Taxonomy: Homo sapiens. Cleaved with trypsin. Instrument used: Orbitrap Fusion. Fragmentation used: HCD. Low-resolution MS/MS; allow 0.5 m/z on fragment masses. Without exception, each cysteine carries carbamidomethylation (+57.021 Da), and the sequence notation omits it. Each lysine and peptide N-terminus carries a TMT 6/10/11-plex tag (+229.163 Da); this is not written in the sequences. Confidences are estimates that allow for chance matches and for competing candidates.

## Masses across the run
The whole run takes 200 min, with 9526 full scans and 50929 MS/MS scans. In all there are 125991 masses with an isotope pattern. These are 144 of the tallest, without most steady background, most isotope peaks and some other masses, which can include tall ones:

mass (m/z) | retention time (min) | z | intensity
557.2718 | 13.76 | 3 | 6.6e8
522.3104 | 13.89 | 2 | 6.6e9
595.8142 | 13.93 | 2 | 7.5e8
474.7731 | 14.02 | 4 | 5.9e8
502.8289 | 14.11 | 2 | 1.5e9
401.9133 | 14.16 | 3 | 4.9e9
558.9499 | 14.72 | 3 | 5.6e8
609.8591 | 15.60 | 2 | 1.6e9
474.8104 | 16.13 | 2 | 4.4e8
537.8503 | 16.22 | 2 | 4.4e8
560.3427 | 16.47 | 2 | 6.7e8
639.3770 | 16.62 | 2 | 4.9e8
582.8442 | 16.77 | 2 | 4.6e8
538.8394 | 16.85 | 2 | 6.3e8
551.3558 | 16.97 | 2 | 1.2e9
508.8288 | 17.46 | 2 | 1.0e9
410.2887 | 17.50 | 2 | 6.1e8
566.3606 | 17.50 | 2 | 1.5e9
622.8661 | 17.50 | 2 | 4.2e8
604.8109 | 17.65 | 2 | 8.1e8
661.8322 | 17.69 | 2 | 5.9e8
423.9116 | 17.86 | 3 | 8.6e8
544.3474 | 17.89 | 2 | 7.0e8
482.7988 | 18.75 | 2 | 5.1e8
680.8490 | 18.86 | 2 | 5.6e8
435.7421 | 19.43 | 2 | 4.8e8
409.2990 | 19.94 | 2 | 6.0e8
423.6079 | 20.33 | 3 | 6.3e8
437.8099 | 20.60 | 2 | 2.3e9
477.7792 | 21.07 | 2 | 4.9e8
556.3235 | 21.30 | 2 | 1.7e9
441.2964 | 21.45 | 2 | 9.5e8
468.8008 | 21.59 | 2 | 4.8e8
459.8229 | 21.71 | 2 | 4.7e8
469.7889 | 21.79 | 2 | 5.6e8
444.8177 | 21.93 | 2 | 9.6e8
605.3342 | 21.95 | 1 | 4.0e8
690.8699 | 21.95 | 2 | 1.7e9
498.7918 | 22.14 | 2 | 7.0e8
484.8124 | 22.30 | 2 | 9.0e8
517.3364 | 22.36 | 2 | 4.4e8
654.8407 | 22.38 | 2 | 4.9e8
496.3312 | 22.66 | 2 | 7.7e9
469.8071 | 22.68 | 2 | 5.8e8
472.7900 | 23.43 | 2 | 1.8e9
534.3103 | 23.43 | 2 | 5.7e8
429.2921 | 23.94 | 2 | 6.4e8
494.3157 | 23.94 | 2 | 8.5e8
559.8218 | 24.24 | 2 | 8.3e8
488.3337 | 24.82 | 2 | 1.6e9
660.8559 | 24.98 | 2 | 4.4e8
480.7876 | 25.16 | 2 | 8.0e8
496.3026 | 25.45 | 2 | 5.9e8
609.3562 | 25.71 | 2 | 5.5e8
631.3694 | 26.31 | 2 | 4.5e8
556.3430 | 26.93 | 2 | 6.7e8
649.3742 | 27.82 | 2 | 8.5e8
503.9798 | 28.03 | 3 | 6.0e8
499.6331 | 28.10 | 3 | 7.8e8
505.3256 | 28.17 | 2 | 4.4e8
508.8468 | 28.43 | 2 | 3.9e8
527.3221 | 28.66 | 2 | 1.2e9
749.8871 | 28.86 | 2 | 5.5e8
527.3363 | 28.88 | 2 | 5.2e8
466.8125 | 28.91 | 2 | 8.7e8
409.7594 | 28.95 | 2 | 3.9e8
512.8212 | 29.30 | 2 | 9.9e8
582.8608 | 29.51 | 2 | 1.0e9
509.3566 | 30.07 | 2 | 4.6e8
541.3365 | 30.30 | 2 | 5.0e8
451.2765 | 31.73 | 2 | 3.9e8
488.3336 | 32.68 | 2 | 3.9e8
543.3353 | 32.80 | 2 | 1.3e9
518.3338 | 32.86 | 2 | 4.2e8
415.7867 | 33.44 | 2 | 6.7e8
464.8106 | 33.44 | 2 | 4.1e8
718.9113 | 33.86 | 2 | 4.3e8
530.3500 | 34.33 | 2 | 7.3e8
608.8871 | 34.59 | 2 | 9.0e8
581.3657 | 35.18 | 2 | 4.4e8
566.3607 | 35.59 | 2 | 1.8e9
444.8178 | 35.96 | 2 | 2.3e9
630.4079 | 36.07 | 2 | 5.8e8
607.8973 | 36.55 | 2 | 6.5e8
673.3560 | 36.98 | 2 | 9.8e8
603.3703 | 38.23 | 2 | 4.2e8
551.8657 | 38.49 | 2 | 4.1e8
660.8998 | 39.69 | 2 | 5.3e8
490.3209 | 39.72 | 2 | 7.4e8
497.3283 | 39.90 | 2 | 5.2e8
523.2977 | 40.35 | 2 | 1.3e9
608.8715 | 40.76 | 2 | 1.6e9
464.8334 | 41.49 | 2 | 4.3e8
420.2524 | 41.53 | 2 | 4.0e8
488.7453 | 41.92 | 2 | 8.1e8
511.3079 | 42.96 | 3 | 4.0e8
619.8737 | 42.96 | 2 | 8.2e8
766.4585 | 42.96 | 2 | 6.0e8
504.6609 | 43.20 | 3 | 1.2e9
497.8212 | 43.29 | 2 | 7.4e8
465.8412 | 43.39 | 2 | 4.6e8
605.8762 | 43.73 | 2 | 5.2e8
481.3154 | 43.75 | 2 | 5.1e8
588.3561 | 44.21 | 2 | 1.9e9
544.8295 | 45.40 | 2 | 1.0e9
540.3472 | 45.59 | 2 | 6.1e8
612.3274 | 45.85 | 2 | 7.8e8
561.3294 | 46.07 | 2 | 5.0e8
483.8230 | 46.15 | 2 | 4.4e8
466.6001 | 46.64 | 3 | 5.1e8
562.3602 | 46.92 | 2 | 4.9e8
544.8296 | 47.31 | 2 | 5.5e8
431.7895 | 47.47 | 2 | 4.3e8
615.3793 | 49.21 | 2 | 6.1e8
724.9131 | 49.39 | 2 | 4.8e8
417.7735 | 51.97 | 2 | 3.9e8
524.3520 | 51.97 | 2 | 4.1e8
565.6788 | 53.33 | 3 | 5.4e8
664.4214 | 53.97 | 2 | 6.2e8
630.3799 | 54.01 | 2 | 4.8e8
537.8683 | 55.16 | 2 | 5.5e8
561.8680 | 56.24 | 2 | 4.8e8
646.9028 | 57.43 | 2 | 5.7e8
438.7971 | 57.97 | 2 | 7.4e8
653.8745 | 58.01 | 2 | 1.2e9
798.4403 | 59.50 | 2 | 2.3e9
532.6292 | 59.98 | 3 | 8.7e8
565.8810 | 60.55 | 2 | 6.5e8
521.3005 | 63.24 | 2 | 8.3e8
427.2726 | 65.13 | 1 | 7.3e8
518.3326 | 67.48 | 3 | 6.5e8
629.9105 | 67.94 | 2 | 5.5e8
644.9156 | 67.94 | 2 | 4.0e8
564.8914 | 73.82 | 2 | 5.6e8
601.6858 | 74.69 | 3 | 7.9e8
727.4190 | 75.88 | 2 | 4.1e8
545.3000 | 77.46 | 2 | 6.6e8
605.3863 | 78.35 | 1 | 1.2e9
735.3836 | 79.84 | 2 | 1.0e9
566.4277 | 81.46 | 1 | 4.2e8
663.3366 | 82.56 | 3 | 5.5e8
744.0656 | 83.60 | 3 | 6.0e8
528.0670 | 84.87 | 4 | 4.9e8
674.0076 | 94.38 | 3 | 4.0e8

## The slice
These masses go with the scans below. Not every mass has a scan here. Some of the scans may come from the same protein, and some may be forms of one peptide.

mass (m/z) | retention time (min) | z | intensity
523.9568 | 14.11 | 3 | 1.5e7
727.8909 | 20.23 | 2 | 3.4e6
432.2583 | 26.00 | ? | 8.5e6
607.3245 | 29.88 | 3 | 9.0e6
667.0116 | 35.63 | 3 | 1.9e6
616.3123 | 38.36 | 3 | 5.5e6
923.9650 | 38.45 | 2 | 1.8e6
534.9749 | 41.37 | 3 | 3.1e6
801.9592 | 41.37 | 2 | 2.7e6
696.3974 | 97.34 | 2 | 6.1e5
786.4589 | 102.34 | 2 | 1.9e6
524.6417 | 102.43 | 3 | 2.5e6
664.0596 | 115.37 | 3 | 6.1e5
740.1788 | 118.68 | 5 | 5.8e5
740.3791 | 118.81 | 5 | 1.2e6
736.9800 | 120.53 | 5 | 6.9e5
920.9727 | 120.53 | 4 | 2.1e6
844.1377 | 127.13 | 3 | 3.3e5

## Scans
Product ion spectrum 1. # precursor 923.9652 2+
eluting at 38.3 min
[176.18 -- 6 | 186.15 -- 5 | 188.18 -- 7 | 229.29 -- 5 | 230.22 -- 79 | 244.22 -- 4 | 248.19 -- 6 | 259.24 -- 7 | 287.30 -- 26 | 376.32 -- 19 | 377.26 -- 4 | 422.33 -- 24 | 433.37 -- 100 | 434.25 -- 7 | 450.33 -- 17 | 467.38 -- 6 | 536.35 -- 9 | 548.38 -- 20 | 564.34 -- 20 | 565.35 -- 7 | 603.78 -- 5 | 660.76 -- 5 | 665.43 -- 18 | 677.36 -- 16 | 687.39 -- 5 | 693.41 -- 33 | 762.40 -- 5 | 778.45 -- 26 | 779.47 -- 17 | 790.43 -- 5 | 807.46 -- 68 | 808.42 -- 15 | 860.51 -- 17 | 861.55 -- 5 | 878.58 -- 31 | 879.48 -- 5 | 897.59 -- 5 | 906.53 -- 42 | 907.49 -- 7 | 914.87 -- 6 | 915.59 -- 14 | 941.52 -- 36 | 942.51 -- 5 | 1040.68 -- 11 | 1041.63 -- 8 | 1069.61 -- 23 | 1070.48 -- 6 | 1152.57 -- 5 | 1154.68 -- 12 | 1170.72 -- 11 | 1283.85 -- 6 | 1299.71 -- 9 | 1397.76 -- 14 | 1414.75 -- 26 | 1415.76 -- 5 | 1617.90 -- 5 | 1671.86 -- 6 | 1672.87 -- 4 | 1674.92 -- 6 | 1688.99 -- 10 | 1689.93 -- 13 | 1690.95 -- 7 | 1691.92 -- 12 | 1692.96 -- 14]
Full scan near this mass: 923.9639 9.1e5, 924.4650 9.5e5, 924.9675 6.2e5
Candidate peptides:
  GYNENVYTEDGK, 99%
From: Mediator of RNA polymerase II transcription subunit 27 (MED27, Q6P2C8)
Annotation:
| m/z | ion |
|---|---|
| 433.37 | y2 |
| 807.46 | b5 |
| 906.53 | b6 |
| 941.52 | y6 |
| 693.41 | b4 |
| 1414.75 | b10 |
| 778.45 | y5 |
| 287.30 | b1 |
| 422.33 | a2 |
| 1069.61 | b7 |
| 548.38 | y3 |
| 564.34 | b3 |
| 376.32 | y1 |
| 665.43 | a4 |
| 450.33 | b2 |
| 677.36 | y4 |
| 808.42 | b5+i |
| 1397.76 | y10 |
| 1154.68 | y8 |
| 1040.68 | y7 |
| 1170.72 | b8 |
| 536.35 | a3 |
| 1299.71 | b9 |
| 434.25 | y2+i |
| 907.49 | b6+i |
| 565.35 | b3+i |
| 259.24 | a1 |
| 1070.48 | b7+i |
| 1152.57 | b8-H2O |
| 1415.76 | b10+i |
| 942.51 | y6+i |
| 790.43 | b5-NH3 |
| 377.26 | y1+i |

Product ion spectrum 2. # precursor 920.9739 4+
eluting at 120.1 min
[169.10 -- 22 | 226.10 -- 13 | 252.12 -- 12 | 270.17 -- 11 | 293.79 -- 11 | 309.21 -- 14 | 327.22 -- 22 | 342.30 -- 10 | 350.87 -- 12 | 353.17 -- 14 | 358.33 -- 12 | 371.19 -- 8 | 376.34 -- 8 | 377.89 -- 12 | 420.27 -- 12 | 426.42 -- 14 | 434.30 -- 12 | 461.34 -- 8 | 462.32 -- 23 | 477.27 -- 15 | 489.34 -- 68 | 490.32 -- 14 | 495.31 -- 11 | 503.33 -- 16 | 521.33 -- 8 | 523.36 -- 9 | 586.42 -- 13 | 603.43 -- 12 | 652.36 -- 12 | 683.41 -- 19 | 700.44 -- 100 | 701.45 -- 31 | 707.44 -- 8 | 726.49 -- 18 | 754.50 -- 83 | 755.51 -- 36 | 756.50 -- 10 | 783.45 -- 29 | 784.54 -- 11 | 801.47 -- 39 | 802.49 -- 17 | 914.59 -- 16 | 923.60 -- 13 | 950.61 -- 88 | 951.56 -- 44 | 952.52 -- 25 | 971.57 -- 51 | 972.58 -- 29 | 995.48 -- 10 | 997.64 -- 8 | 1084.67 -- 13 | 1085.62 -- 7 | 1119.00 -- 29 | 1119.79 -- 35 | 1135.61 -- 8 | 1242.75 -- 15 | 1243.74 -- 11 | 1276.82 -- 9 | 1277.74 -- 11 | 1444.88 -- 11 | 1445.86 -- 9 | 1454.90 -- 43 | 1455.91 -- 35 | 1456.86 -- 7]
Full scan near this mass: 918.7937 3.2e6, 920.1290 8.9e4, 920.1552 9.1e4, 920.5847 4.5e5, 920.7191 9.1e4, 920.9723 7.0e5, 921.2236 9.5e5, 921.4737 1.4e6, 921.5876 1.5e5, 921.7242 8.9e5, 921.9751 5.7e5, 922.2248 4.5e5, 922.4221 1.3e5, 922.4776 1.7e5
Candidate peptides:
  GAMPPAPVPAGTPAPPGPATMMPDGTLGLTPPTTER, 90%
From: Non-POU domain-containing octamer-binding protein (NONO, Q15233)
Annotation:
| m/z | ion |
|---|---|
| 700.44 | y6 |
| 950.61 | b8 |
| 754.50 | b6 |
| 489.34 | b3 |
| 971.57 | y9 |
| 951.56 | b8+i |
| 1454.90 | y14 |
| 801.47 | y7 |
| 755.51 | b6+i |
| 1455.91 | y14+i |
| 701.45 | y6+i |
| 1119.00 | y22(2+) |
| 783.45 | y7-H2O |
| 972.58 | y9+i |
| 683.41 | b5 |
| 726.49 | a6 |
| 802.49 | y7+i |
| 914.59 | y8 |
| 1242.75 | y12 |
| 426.42 | b7(2+) |
| 490.32 | b3+i |
| 586.42 | b4 |
| 923.60 | b19-H2O(2+) |
| 1084.67 | y10 |
| 358.33 | b2 |
| 377.89 | b6(2+) |
| 350.87 | y6(2+) |
| 603.43 | y5 |
| 1243.74 | y12+i |
| 784.54 | y7-H2O+i |
| 1444.88 | b14 |
| 1276.82 | b12 |
| 1445.86 | b14+i |
| 461.34 | a3 |
| 1085.62 | y10+i |

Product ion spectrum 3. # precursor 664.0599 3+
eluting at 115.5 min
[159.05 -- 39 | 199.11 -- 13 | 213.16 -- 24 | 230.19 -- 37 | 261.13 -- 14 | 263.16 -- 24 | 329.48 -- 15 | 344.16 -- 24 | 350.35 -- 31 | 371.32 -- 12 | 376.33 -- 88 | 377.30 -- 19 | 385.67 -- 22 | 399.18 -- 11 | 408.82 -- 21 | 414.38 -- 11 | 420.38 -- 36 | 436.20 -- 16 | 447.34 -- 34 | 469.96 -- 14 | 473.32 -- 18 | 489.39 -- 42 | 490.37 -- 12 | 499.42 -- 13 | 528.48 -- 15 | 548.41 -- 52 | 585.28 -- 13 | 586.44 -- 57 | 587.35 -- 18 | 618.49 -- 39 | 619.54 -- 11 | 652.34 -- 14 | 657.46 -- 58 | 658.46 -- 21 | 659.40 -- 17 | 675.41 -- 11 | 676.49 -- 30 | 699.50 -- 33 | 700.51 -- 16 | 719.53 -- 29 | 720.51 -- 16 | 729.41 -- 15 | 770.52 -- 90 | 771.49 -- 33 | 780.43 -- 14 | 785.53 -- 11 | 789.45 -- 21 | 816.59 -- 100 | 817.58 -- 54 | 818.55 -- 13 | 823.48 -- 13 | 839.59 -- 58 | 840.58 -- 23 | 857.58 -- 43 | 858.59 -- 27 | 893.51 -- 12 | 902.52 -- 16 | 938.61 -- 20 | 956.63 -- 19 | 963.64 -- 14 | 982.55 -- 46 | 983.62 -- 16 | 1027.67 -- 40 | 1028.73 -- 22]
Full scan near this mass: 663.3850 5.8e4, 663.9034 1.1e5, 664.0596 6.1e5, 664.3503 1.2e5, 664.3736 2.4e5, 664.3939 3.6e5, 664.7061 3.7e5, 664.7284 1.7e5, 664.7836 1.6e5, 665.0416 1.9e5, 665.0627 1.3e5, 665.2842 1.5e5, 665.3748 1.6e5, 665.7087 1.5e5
Candidate peptides:
  ENILASVAFPTEIK, 99%
From: UPF0415 protein C7orf25 (C7orf25, Q9BPX7)
Annotation:
| m/z | ion |
|---|---|
| 816.59 | y5 |
| 770.52 | b5 |
| 376.33 | y1 |
| 839.59 | b6-H2O |
| 586.44 | b3 |
| 817.58 | y5+i |
| 857.58 | b6 |
| 489.39 | y2 |
| 1027.67 | b8 |
| 618.49 | y3 |
| 699.50 | b4 |
| 771.49 | b5+i |
| 719.53 | y4 |
| 858.59 | b6+i |
| 1028.73 | b8+i |
| 408.82 | y5(2+) |
| 938.61 | b7-H2O |
| 956.63 | b7 |
| 377.30 | y1+i |
| 587.35 | b3+i |
| 473.32 | b2 |
| 700.51 | b4+i |
| 720.51 | y4+i |
| 963.64 | y6 |
| 469.96 | b7-H2O(2+) |
| 490.37 | y2+i |
| 619.54 | y3+i |

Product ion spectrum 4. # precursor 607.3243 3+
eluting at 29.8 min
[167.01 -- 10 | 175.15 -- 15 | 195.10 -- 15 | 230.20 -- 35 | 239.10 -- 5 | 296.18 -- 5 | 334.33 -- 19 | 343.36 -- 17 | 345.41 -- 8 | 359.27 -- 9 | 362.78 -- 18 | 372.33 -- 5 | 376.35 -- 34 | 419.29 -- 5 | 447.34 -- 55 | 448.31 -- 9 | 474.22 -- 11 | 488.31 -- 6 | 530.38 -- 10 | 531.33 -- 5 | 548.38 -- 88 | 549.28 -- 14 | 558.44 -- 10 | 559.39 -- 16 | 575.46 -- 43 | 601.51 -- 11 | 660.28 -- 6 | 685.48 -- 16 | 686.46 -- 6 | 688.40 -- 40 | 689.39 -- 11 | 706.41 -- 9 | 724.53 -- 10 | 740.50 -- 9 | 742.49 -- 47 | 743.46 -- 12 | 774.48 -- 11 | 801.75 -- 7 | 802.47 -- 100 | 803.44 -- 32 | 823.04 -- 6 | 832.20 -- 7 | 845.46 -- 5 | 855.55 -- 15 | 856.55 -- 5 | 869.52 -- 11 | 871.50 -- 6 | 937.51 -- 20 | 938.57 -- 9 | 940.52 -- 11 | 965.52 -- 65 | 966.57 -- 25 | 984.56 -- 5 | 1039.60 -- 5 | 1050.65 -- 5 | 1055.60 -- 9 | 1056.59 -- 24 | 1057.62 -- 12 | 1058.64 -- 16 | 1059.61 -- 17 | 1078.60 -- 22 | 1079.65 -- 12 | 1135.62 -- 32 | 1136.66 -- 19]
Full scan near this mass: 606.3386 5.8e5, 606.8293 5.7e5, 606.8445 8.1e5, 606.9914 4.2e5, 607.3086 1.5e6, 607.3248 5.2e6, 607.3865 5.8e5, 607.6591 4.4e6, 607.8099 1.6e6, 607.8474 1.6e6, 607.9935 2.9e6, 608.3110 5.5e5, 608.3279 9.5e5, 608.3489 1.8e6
Candidate peptides:
  ET[+27.9949]AENYLGHTAK, 90%
From: Stress-70 protein, mitochondrial (HSPA9, P38646)
Annotation:
| m/z | ion |
|---|---|
| 802.47 | b5 |
| 548.38 | y3 |
| 965.52 | b6 |
| 447.34 | y2 |
| 742.49 | y5 |
| 688.40 | b4 |
| 376.35 | y1 |
| 803.44 | b5+i |
| 1135.62 | b8 |
| 966.57 | b6+i |
| 1078.60 | b7 |
| 1136.66 | b8+i |
| 343.36 | y4(2+) |
| 559.39 | b3 |
| 685.48 | y4 |
| 855.55 | y6 |
| 549.28 | y3+i |
| 1079.65 | b7+i |
| 743.46 | y5+i |
| 601.51 | precursor-H2O(3+) |
| 774.48 | a5 |
| 689.39 | b4+i |
| 724.53 | y5-H2O |
| 530.38 | y3-H2O |
| 359.27 | b1 |
| 448.31 | y2+i |
| 686.46 | y4+i |
| 488.31 | b2 |
| 419.29 | y6-H2O(2+) |
| 856.55 | y6+i |

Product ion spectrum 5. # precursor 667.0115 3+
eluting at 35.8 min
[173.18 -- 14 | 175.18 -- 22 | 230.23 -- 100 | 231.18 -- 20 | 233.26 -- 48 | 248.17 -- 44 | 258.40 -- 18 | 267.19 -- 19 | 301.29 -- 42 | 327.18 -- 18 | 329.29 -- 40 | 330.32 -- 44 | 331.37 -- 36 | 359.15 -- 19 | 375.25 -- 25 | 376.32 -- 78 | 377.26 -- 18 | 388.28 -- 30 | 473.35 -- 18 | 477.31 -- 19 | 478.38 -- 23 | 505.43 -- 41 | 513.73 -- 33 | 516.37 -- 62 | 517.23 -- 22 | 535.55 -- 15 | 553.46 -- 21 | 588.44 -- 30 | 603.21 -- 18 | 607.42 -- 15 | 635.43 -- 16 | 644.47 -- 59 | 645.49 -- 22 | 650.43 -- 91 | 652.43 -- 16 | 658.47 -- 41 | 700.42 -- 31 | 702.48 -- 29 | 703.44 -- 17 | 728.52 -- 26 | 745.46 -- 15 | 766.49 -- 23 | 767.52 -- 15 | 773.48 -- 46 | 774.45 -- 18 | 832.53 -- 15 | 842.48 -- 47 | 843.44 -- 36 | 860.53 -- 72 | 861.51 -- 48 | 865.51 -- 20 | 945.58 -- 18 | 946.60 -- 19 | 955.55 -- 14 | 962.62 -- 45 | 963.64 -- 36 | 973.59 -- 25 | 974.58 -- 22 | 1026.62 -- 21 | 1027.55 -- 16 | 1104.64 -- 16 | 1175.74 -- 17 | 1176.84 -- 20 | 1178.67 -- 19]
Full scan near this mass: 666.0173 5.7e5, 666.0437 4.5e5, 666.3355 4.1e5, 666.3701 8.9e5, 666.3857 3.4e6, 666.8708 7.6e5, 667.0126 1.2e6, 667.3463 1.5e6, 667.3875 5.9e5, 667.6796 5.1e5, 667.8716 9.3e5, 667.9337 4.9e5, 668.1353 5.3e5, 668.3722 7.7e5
Candidate peptides:
  SAQQESLPYNM[+15.9949]EK, 99%
From: Transport and Golgi organization protein 1 homolog (MIA3, Q5JRA6)
Annotation:
| m/z | ion |
|---|---|
| 376.32 | y1 |
| 860.53 | b6 |
| 516.37 | b3 |
| 644.47 | b4 |
| 861.51 | b6+i |
| 773.48 | b5 |
| 505.43 | y2 |
| 513.73 | y6(2+) |
| 388.28 | b2 |
| 973.59 | b7 |
| 478.38 | b7-H2O(2+) |
| 766.49 | y4 |
| 517.23 | b3+i |
| 645.49 | b4+i |
| 1026.62 | y6 |
| 377.26 | y1+i |
| 774.45 | b5+i |
| 635.43 | y3-NH3 |
| 652.43 | y3 |
| 1027.55 | y6+i |
| 745.46 | a5 |
| 955.55 | b7-H2O |

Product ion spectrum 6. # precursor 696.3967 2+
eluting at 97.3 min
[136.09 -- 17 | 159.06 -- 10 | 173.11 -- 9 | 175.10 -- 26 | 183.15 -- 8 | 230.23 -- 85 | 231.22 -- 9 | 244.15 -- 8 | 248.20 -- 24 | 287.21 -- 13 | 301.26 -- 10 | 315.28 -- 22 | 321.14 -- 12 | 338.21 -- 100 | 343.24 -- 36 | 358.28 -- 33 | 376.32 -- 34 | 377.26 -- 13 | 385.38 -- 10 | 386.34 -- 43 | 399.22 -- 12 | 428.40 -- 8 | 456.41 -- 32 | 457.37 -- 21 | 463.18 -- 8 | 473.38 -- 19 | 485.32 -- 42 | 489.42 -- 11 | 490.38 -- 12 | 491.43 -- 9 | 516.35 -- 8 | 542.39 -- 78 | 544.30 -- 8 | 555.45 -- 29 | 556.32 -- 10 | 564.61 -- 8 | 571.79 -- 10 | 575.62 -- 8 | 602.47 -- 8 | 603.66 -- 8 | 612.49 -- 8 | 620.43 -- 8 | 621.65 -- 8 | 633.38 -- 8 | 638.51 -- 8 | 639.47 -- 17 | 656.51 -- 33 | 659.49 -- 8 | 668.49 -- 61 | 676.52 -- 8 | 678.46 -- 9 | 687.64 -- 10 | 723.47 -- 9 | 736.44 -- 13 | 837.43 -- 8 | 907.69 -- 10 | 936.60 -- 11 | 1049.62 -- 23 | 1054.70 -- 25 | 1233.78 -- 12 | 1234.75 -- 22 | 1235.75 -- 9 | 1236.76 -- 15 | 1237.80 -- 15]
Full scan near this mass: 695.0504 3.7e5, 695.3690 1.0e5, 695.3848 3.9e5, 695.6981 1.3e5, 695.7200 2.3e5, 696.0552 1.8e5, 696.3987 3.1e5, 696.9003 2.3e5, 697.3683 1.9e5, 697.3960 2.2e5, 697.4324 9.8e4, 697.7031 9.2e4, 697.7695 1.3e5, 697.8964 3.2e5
Candidate peptides:
  ILVTPWDYR, 99%
From: DIS3-like exonuclease 1 (DIS3L, Q8TF46)
Annotation:
| m/z | ion |
|---|---|
| 338.21 | y2 |
| 343.24 | b1 |
| 656.51 | b4 |
| 456.41 | b2 |
| 555.45 | b3 |
| 175.10 | y1 |
| 1054.70 | b7 |
| 1049.62 | y8 |
| 315.28 | a1 |
| 136.09 | Y immonium |
| 736.44 | y5 |
| 321.14 | y2-NH3 |
| 936.60 | y7 |
| 159.06 | W immonium |
| 556.32 | b3+i |
| 687.64 | precursor-H2O(2+) |
| 837.43 | y6 |
| 638.51 | b4-H2O |
| 428.40 | a2 |
| 516.35 | y8-H2O(2+) |

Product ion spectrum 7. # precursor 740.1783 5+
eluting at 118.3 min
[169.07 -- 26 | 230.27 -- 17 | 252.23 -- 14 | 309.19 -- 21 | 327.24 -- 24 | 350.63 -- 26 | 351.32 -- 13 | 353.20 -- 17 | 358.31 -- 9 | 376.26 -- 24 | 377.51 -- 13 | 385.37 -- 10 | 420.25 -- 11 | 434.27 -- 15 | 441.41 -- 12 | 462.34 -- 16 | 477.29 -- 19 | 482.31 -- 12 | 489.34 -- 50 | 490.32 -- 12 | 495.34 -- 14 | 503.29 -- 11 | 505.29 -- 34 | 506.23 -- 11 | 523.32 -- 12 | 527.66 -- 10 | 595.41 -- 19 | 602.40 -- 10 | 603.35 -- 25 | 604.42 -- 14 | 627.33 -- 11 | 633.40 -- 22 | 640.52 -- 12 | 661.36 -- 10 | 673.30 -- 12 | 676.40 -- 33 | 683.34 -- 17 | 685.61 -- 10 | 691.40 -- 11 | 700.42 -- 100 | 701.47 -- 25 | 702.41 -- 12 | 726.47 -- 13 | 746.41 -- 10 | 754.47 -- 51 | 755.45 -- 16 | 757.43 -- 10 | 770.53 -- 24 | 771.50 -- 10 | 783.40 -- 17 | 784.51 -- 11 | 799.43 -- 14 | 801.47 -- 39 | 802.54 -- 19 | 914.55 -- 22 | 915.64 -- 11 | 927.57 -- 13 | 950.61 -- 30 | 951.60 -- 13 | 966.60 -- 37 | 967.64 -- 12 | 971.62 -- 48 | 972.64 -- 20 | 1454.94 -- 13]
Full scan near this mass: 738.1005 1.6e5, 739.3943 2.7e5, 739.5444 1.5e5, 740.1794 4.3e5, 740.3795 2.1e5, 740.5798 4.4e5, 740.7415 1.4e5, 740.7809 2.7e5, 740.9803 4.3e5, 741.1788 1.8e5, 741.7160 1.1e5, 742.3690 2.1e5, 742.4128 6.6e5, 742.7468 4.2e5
Candidate peptides:
  GAM[+15.9949]PPAPVPAGTPAPPGPATMMPDGTLGLTPPTTER, 50%
  GAMPPAPVPAGTPAPPGPATMM[+15.9949]PDGTLGLTPPTTER, 20%
  GAMPPAPVPAGTPAPPGPATM[+15.9949]MPDGTLGLTPPTTER, 20%
Same sequence; the site is what is uncertain.
From: Non-POU domain-containing octamer-binding protein (NONO, Q15233)
Annotation, taking the likeliest candidate:
| m/z | ion |
|---|---|
| 700.42 | y6 |
| 489.34 | y4-NH3 |
| 971.62 | y9 |
| 801.47 | y7 |
| 966.60 | b8 |
| 505.29 | b3 |
| 603.35 | y5 |
| 701.47 | y6+i |
| 770.53 | b6 |
| 914.55 | y8 |
| 972.64 | y9+i |
| 802.54 | y7+i |
| 477.29 | a3 |
| 1454.94 | y14 |
| 967.64 | b8+i |
| 490.32 | y4-NH3+i |
| 915.64 | y8+i |
| 602.40 | b4 |
| 771.50 | b6+i |
| 358.31 | b2 |

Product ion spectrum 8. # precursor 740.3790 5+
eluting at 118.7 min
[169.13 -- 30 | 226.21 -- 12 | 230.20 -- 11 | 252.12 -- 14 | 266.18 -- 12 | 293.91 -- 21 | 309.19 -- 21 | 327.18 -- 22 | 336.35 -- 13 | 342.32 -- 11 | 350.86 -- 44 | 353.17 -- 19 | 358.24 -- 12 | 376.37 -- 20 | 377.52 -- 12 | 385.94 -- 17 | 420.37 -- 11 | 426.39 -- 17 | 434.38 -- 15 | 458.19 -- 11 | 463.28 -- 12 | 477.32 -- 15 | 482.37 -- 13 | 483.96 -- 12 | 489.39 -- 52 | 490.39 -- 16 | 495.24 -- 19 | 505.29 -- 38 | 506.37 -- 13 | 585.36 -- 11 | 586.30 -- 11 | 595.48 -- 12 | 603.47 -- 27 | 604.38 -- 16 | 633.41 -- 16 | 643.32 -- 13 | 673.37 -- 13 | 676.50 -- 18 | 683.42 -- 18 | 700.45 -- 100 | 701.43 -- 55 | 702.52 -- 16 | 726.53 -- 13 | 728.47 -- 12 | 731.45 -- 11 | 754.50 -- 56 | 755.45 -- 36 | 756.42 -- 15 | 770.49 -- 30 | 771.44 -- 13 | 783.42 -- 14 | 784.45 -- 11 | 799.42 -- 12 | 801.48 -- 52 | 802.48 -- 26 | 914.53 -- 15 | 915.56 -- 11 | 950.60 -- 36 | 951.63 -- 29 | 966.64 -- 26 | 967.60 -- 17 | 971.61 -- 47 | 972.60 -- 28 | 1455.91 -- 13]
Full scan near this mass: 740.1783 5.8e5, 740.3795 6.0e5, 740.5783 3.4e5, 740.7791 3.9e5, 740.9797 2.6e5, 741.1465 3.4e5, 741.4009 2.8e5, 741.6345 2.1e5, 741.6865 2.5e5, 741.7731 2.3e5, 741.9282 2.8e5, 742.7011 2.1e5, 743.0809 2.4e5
Candidate peptides:
  GAMPPAPVPAGTPAPPGPATMM[+15.9949]PDGTLGLTPPTTER isolated at M+1, 45%
  GAMPPAPVPAGTPAPPGPATM[+15.9949]MPDGTLGLTPPTTER isolated at M+1, 40%
  none of these, 15%
Same sequence; the site is what is uncertain.
From: Non-POU domain-containing octamer-binding protein (NONO, Q15233)
Annotation, taking the likeliest candidate:
| m/z | ion |
|---|---|
| 700.45 | y6 |
| 754.50 | b6 |
| 701.43 | y6+i |
| 801.48 | y7 |
| 489.39 | b3 |
| 971.61 | y9 |
| 350.86 | y6(2+) |
| 950.60 | b8 |
| 755.45 | b6+i |
| 972.60 | y9+i |
| 603.47 | y5 |
| 802.48 | y7+i |
| 683.42 | b5 |
| 490.39 | b3+i |
| 914.53 | y8 |
| 726.53 | a6 |
| 506.37 | y4 |
| 358.24 | b2 |
| 585.36 | y5-H2O |
| 915.56 | y8+i |

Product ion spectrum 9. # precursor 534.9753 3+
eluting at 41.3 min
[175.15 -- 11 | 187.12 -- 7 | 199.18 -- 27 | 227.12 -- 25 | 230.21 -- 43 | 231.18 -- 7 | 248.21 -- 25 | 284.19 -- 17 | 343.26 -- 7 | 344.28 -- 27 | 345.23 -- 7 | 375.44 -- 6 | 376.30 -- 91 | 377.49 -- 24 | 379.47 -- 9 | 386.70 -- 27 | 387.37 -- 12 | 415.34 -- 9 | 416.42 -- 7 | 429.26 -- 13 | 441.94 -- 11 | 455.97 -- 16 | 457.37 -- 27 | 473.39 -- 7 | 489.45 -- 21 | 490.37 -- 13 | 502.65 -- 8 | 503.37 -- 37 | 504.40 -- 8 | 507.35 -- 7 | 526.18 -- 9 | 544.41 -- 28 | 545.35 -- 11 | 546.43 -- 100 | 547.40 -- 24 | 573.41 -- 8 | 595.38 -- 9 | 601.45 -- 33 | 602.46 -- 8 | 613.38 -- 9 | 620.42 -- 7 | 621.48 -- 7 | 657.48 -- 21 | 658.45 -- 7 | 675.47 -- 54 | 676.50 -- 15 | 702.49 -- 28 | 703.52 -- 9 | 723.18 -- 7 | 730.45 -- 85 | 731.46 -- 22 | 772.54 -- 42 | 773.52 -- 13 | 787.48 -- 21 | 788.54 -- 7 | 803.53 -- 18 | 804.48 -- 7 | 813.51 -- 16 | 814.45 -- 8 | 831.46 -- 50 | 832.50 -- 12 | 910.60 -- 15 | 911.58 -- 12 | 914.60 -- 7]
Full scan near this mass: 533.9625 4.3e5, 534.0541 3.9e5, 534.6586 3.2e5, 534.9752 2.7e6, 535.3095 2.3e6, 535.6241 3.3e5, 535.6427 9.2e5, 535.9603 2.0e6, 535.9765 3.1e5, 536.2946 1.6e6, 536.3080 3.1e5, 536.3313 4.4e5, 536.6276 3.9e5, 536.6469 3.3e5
Candidate peptides:
  NISGETPEGIK, 99%
From: HMG box transcription factor BBX (BBX, Q8WY36)
Annotation:
| m/z | ion |
|---|---|
| 546.43 | y3 |
| 376.30 | y1 |
| 730.45 | b5 |
| 675.47 | y4 |
| 831.46 | b6 |
| 772.54 | y5 |
| 601.45 | b4 |
| 544.41 | b3 |
| 344.28 | b1 |
| 386.70 | y5(2+) |
| 457.37 | b2 |
| 377.49 | y1+i |
| 547.40 | y3+i |
| 731.46 | b5+i |
| 489.45 | y2 |
| 657.48 | y4-H2O |
| 455.97 | b7-H2O(2+) |
| 813.51 | b6-H2O |
| 676.50 | y4+i |
| 773.52 | y5+i |
| 832.50 | b6+i |
| 545.35 | b3+i |
| 814.45 | b6-H2O+i |
| 602.46 | b4+i |
| 573.41 | a4 |

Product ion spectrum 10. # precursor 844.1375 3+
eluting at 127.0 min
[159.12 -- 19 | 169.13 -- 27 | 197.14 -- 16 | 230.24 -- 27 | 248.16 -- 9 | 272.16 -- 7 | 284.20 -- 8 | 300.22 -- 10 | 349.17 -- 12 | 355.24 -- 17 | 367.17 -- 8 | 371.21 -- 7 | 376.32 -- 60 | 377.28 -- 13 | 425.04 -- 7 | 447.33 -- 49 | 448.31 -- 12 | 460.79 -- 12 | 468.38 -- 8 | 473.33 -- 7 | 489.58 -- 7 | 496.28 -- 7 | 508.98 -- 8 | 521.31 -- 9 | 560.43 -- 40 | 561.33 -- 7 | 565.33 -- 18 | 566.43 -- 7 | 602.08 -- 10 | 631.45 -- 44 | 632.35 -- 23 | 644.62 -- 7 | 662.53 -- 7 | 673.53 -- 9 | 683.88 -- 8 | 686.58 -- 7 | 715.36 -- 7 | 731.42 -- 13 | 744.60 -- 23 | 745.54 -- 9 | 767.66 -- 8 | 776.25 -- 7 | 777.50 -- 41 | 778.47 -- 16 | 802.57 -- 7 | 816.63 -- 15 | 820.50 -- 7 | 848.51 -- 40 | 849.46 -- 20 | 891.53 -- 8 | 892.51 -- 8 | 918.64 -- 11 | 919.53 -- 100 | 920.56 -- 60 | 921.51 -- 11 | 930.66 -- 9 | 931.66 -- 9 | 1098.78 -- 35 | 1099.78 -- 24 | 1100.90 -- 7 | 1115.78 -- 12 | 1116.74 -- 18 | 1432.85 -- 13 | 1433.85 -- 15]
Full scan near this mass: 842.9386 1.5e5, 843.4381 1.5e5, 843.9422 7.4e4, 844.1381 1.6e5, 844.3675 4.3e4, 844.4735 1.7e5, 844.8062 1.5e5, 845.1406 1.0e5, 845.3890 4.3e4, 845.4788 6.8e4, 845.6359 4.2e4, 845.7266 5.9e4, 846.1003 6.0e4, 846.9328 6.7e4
Candidate peptides:
  FSTPDAAPVSTEPAWLALAK, 99%
From: Capping protein-inhibiting regulator of actin dynamics (CRACD, Q6ZU35)
Annotation:
| m/z | ion |
|---|---|
| 919.53 | b7 |
| 376.32 | y1 |
| 920.56 | b7+i |
| 447.33 | y2 |
| 631.45 | y4 |
| 777.50 | b5 |
| 848.51 | b6 |
| 560.43 | y3 |
| 1098.78 | y8 |
| 1099.78 | y8+i |
| 632.35 | y4+i |
| 744.60 | y5 |
| 849.46 | b6+i |
| 159.12 | W immonium |
| 565.33 | b3 |
| 778.47 | b5+i |
| 1432.85 | b12 |
| 1115.78 | b9 |
| 448.31 | y2+i |
| 602.08 | b10(2+) |
| 930.66 | y6 |
| 745.54 | y5+i |
| 508.98 | b8(2+) |
| 891.53 | a7 |
| 561.33 | y3+i |
| 820.50 | a6 |
| 566.43 | b3+i |
| 662.53 | b4 |

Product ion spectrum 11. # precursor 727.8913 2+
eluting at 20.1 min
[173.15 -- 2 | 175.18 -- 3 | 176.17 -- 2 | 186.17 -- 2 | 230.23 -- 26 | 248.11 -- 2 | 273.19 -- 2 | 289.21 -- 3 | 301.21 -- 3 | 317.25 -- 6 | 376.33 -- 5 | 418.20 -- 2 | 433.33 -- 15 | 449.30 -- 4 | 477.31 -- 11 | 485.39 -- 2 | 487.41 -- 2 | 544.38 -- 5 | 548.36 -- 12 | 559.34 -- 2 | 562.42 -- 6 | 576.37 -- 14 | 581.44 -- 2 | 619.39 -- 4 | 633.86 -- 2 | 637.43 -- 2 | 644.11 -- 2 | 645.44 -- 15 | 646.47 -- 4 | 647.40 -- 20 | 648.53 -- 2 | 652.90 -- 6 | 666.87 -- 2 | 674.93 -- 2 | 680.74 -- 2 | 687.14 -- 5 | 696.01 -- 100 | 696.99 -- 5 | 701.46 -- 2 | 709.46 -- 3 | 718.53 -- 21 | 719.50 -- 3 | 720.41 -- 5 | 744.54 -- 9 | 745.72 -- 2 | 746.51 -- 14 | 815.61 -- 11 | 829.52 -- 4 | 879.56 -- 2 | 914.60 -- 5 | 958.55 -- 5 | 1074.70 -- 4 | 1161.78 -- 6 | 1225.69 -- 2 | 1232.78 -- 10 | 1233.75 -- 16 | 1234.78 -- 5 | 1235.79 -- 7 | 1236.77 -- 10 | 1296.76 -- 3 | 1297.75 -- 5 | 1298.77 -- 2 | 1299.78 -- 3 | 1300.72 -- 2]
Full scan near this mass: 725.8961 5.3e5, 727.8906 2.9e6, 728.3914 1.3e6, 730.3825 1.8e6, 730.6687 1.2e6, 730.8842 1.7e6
Candidate peptides:
  SCVAVM[+15.9949]EGK, 99%
From: Stress-70 protein, mitochondrial (HSPA9, P38646)
Annotation:
| m/z | ion |
|---|---|
| 647.40 | b4 |
| 433.33 | y2 |
| 746.51 | b5 |
| 576.37 | b3 |
| 548.36 | a3 |
| 477.31 | b2 |
| 317.25 | b1 |
| 562.42 | y3 |
| 376.33 | y1 |
| 544.38 | y3-H2O |
| 449.30 | a2 |
| 619.39 | a4 |
| 709.46 | y4 |
| 289.21 | a1 |
| 559.34 | b3-NH3 |
| 879.56 | y6 |
| 648.53 | b4+i |

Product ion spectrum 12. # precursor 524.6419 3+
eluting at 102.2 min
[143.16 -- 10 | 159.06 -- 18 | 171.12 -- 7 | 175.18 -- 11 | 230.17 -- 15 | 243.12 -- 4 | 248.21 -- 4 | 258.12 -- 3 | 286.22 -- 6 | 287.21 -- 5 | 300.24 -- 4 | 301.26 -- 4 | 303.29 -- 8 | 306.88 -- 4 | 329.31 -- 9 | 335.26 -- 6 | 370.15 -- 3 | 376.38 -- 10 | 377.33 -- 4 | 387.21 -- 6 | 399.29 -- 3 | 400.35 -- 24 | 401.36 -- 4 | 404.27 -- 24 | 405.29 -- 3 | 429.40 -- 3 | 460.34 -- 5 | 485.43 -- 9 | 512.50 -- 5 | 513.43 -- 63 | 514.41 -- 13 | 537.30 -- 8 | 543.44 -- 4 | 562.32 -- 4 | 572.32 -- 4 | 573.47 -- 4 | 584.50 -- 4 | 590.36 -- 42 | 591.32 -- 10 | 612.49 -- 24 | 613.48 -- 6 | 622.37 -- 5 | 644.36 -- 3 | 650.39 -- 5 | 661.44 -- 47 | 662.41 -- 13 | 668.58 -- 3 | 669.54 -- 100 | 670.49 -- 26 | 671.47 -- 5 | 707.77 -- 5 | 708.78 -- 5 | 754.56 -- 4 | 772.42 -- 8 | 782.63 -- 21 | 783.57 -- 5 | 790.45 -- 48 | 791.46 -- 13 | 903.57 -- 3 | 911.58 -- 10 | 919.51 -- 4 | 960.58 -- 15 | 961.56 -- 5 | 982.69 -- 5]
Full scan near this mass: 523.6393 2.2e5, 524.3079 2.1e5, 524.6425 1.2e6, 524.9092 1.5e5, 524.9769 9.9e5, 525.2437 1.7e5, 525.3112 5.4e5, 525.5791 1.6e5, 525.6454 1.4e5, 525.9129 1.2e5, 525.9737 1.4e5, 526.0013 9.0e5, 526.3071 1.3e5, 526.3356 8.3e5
Candidate peptides:
  VALVGLEAWTQR, 99%
From: Disintegrin and metalloproteinase domain-containing protein 15 (ADAM15, Q13444)
Annotation:
| m/z | ion |
|---|---|
| 669.54 | b5 |
| 513.43 | b3 |
| 790.45 | y6 |
| 661.44 | y5 |
| 590.36 | y4 |
| 670.49 | b5+i |
| 400.35 | b2 |
| 404.27 | y3 |
| 612.49 | b4 |
| 782.63 | b6 |
| 159.06 | W immonium |
| 960.58 | y8 |
| 791.46 | y6+i |
| 662.41 | y5+i |
| 514.41 | b3+i |
| 175.18 | y1 |
| 911.58 | b7 |
| 591.32 | y4+i |
| 329.31 | b1 |
| 485.43 | a3 |
| 772.42 | y6-H2O |
| 303.29 | y2 |
| 286.22 | y2-NH3 |
| 783.57 | b6+i |
| 982.69 | b8 |
| 622.37 | y11(2+) |
| 961.56 | y8+i |
| 401.36 | b2+i |
| 572.32 | y4-H2O |
| 903.57 | y7 |
| 405.29 | y3+i |
| 644.36 | y5-NH3 |

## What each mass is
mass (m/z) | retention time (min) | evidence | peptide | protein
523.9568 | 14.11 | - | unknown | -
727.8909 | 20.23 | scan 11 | SCVAVM[+15.9949]EGK | HSPA9
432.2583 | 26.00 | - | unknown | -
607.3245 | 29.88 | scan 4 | ET[+27.9949]AENYLGHTAK | HSPA9
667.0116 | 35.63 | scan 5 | SAQQESLPYNM[+15.9949]EK | MIA3
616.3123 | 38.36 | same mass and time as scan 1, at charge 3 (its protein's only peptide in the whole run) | GYNENVYTEDGK | MED27 (rests on one peptide)
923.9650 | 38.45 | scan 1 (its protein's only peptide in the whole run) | GYNENVYTEDGK | MED27 (rests on one peptide)
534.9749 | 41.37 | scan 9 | NISGETPEGIK | BBX
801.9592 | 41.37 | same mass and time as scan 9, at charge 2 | NISGETPEGIK | BBX
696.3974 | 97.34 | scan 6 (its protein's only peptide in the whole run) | ILVTPWDYR | DIS3L (rests on one peptide)
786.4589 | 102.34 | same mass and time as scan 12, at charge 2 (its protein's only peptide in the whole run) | VALVGLEAWTQR | ADAM15 (rests on one peptide)
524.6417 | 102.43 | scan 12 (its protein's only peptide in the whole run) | VALVGLEAWTQR | ADAM15 (rests on one peptide)
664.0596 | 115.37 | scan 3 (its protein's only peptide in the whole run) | ENILASVAFPTEIK | C7orf25 (rests on one peptide)
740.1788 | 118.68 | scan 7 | GAM[+15.9949]PPAPVPAGTPAPPGPATMMPDGTLGLTPPTTER (site uncertain) | NONO
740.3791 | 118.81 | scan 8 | GAMPPAPVPAGTPAPPGPATMM[+15.9949]PDGTLGLTPPTTER isolated at M+1 (site uncertain) | NONO
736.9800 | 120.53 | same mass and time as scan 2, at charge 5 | GAMPPAPVPAGTPAPPGPATMMPDGTLGLTPPTTER | NONO
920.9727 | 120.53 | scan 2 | GAMPPAPVPAGTPAPPGPATMMPDGTLGLTPPTTER | NONO
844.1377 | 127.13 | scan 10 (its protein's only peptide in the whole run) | FSTPDAAPVSTEPAWLALAK | CRACD (rests on one peptide)

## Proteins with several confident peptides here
- Scans 4 and 11: 2 peptides of Stress-70 protein, mitochondrial (HSPA9, P38646). These scans cover residues 65-73 and 176-187 of its 679 residues.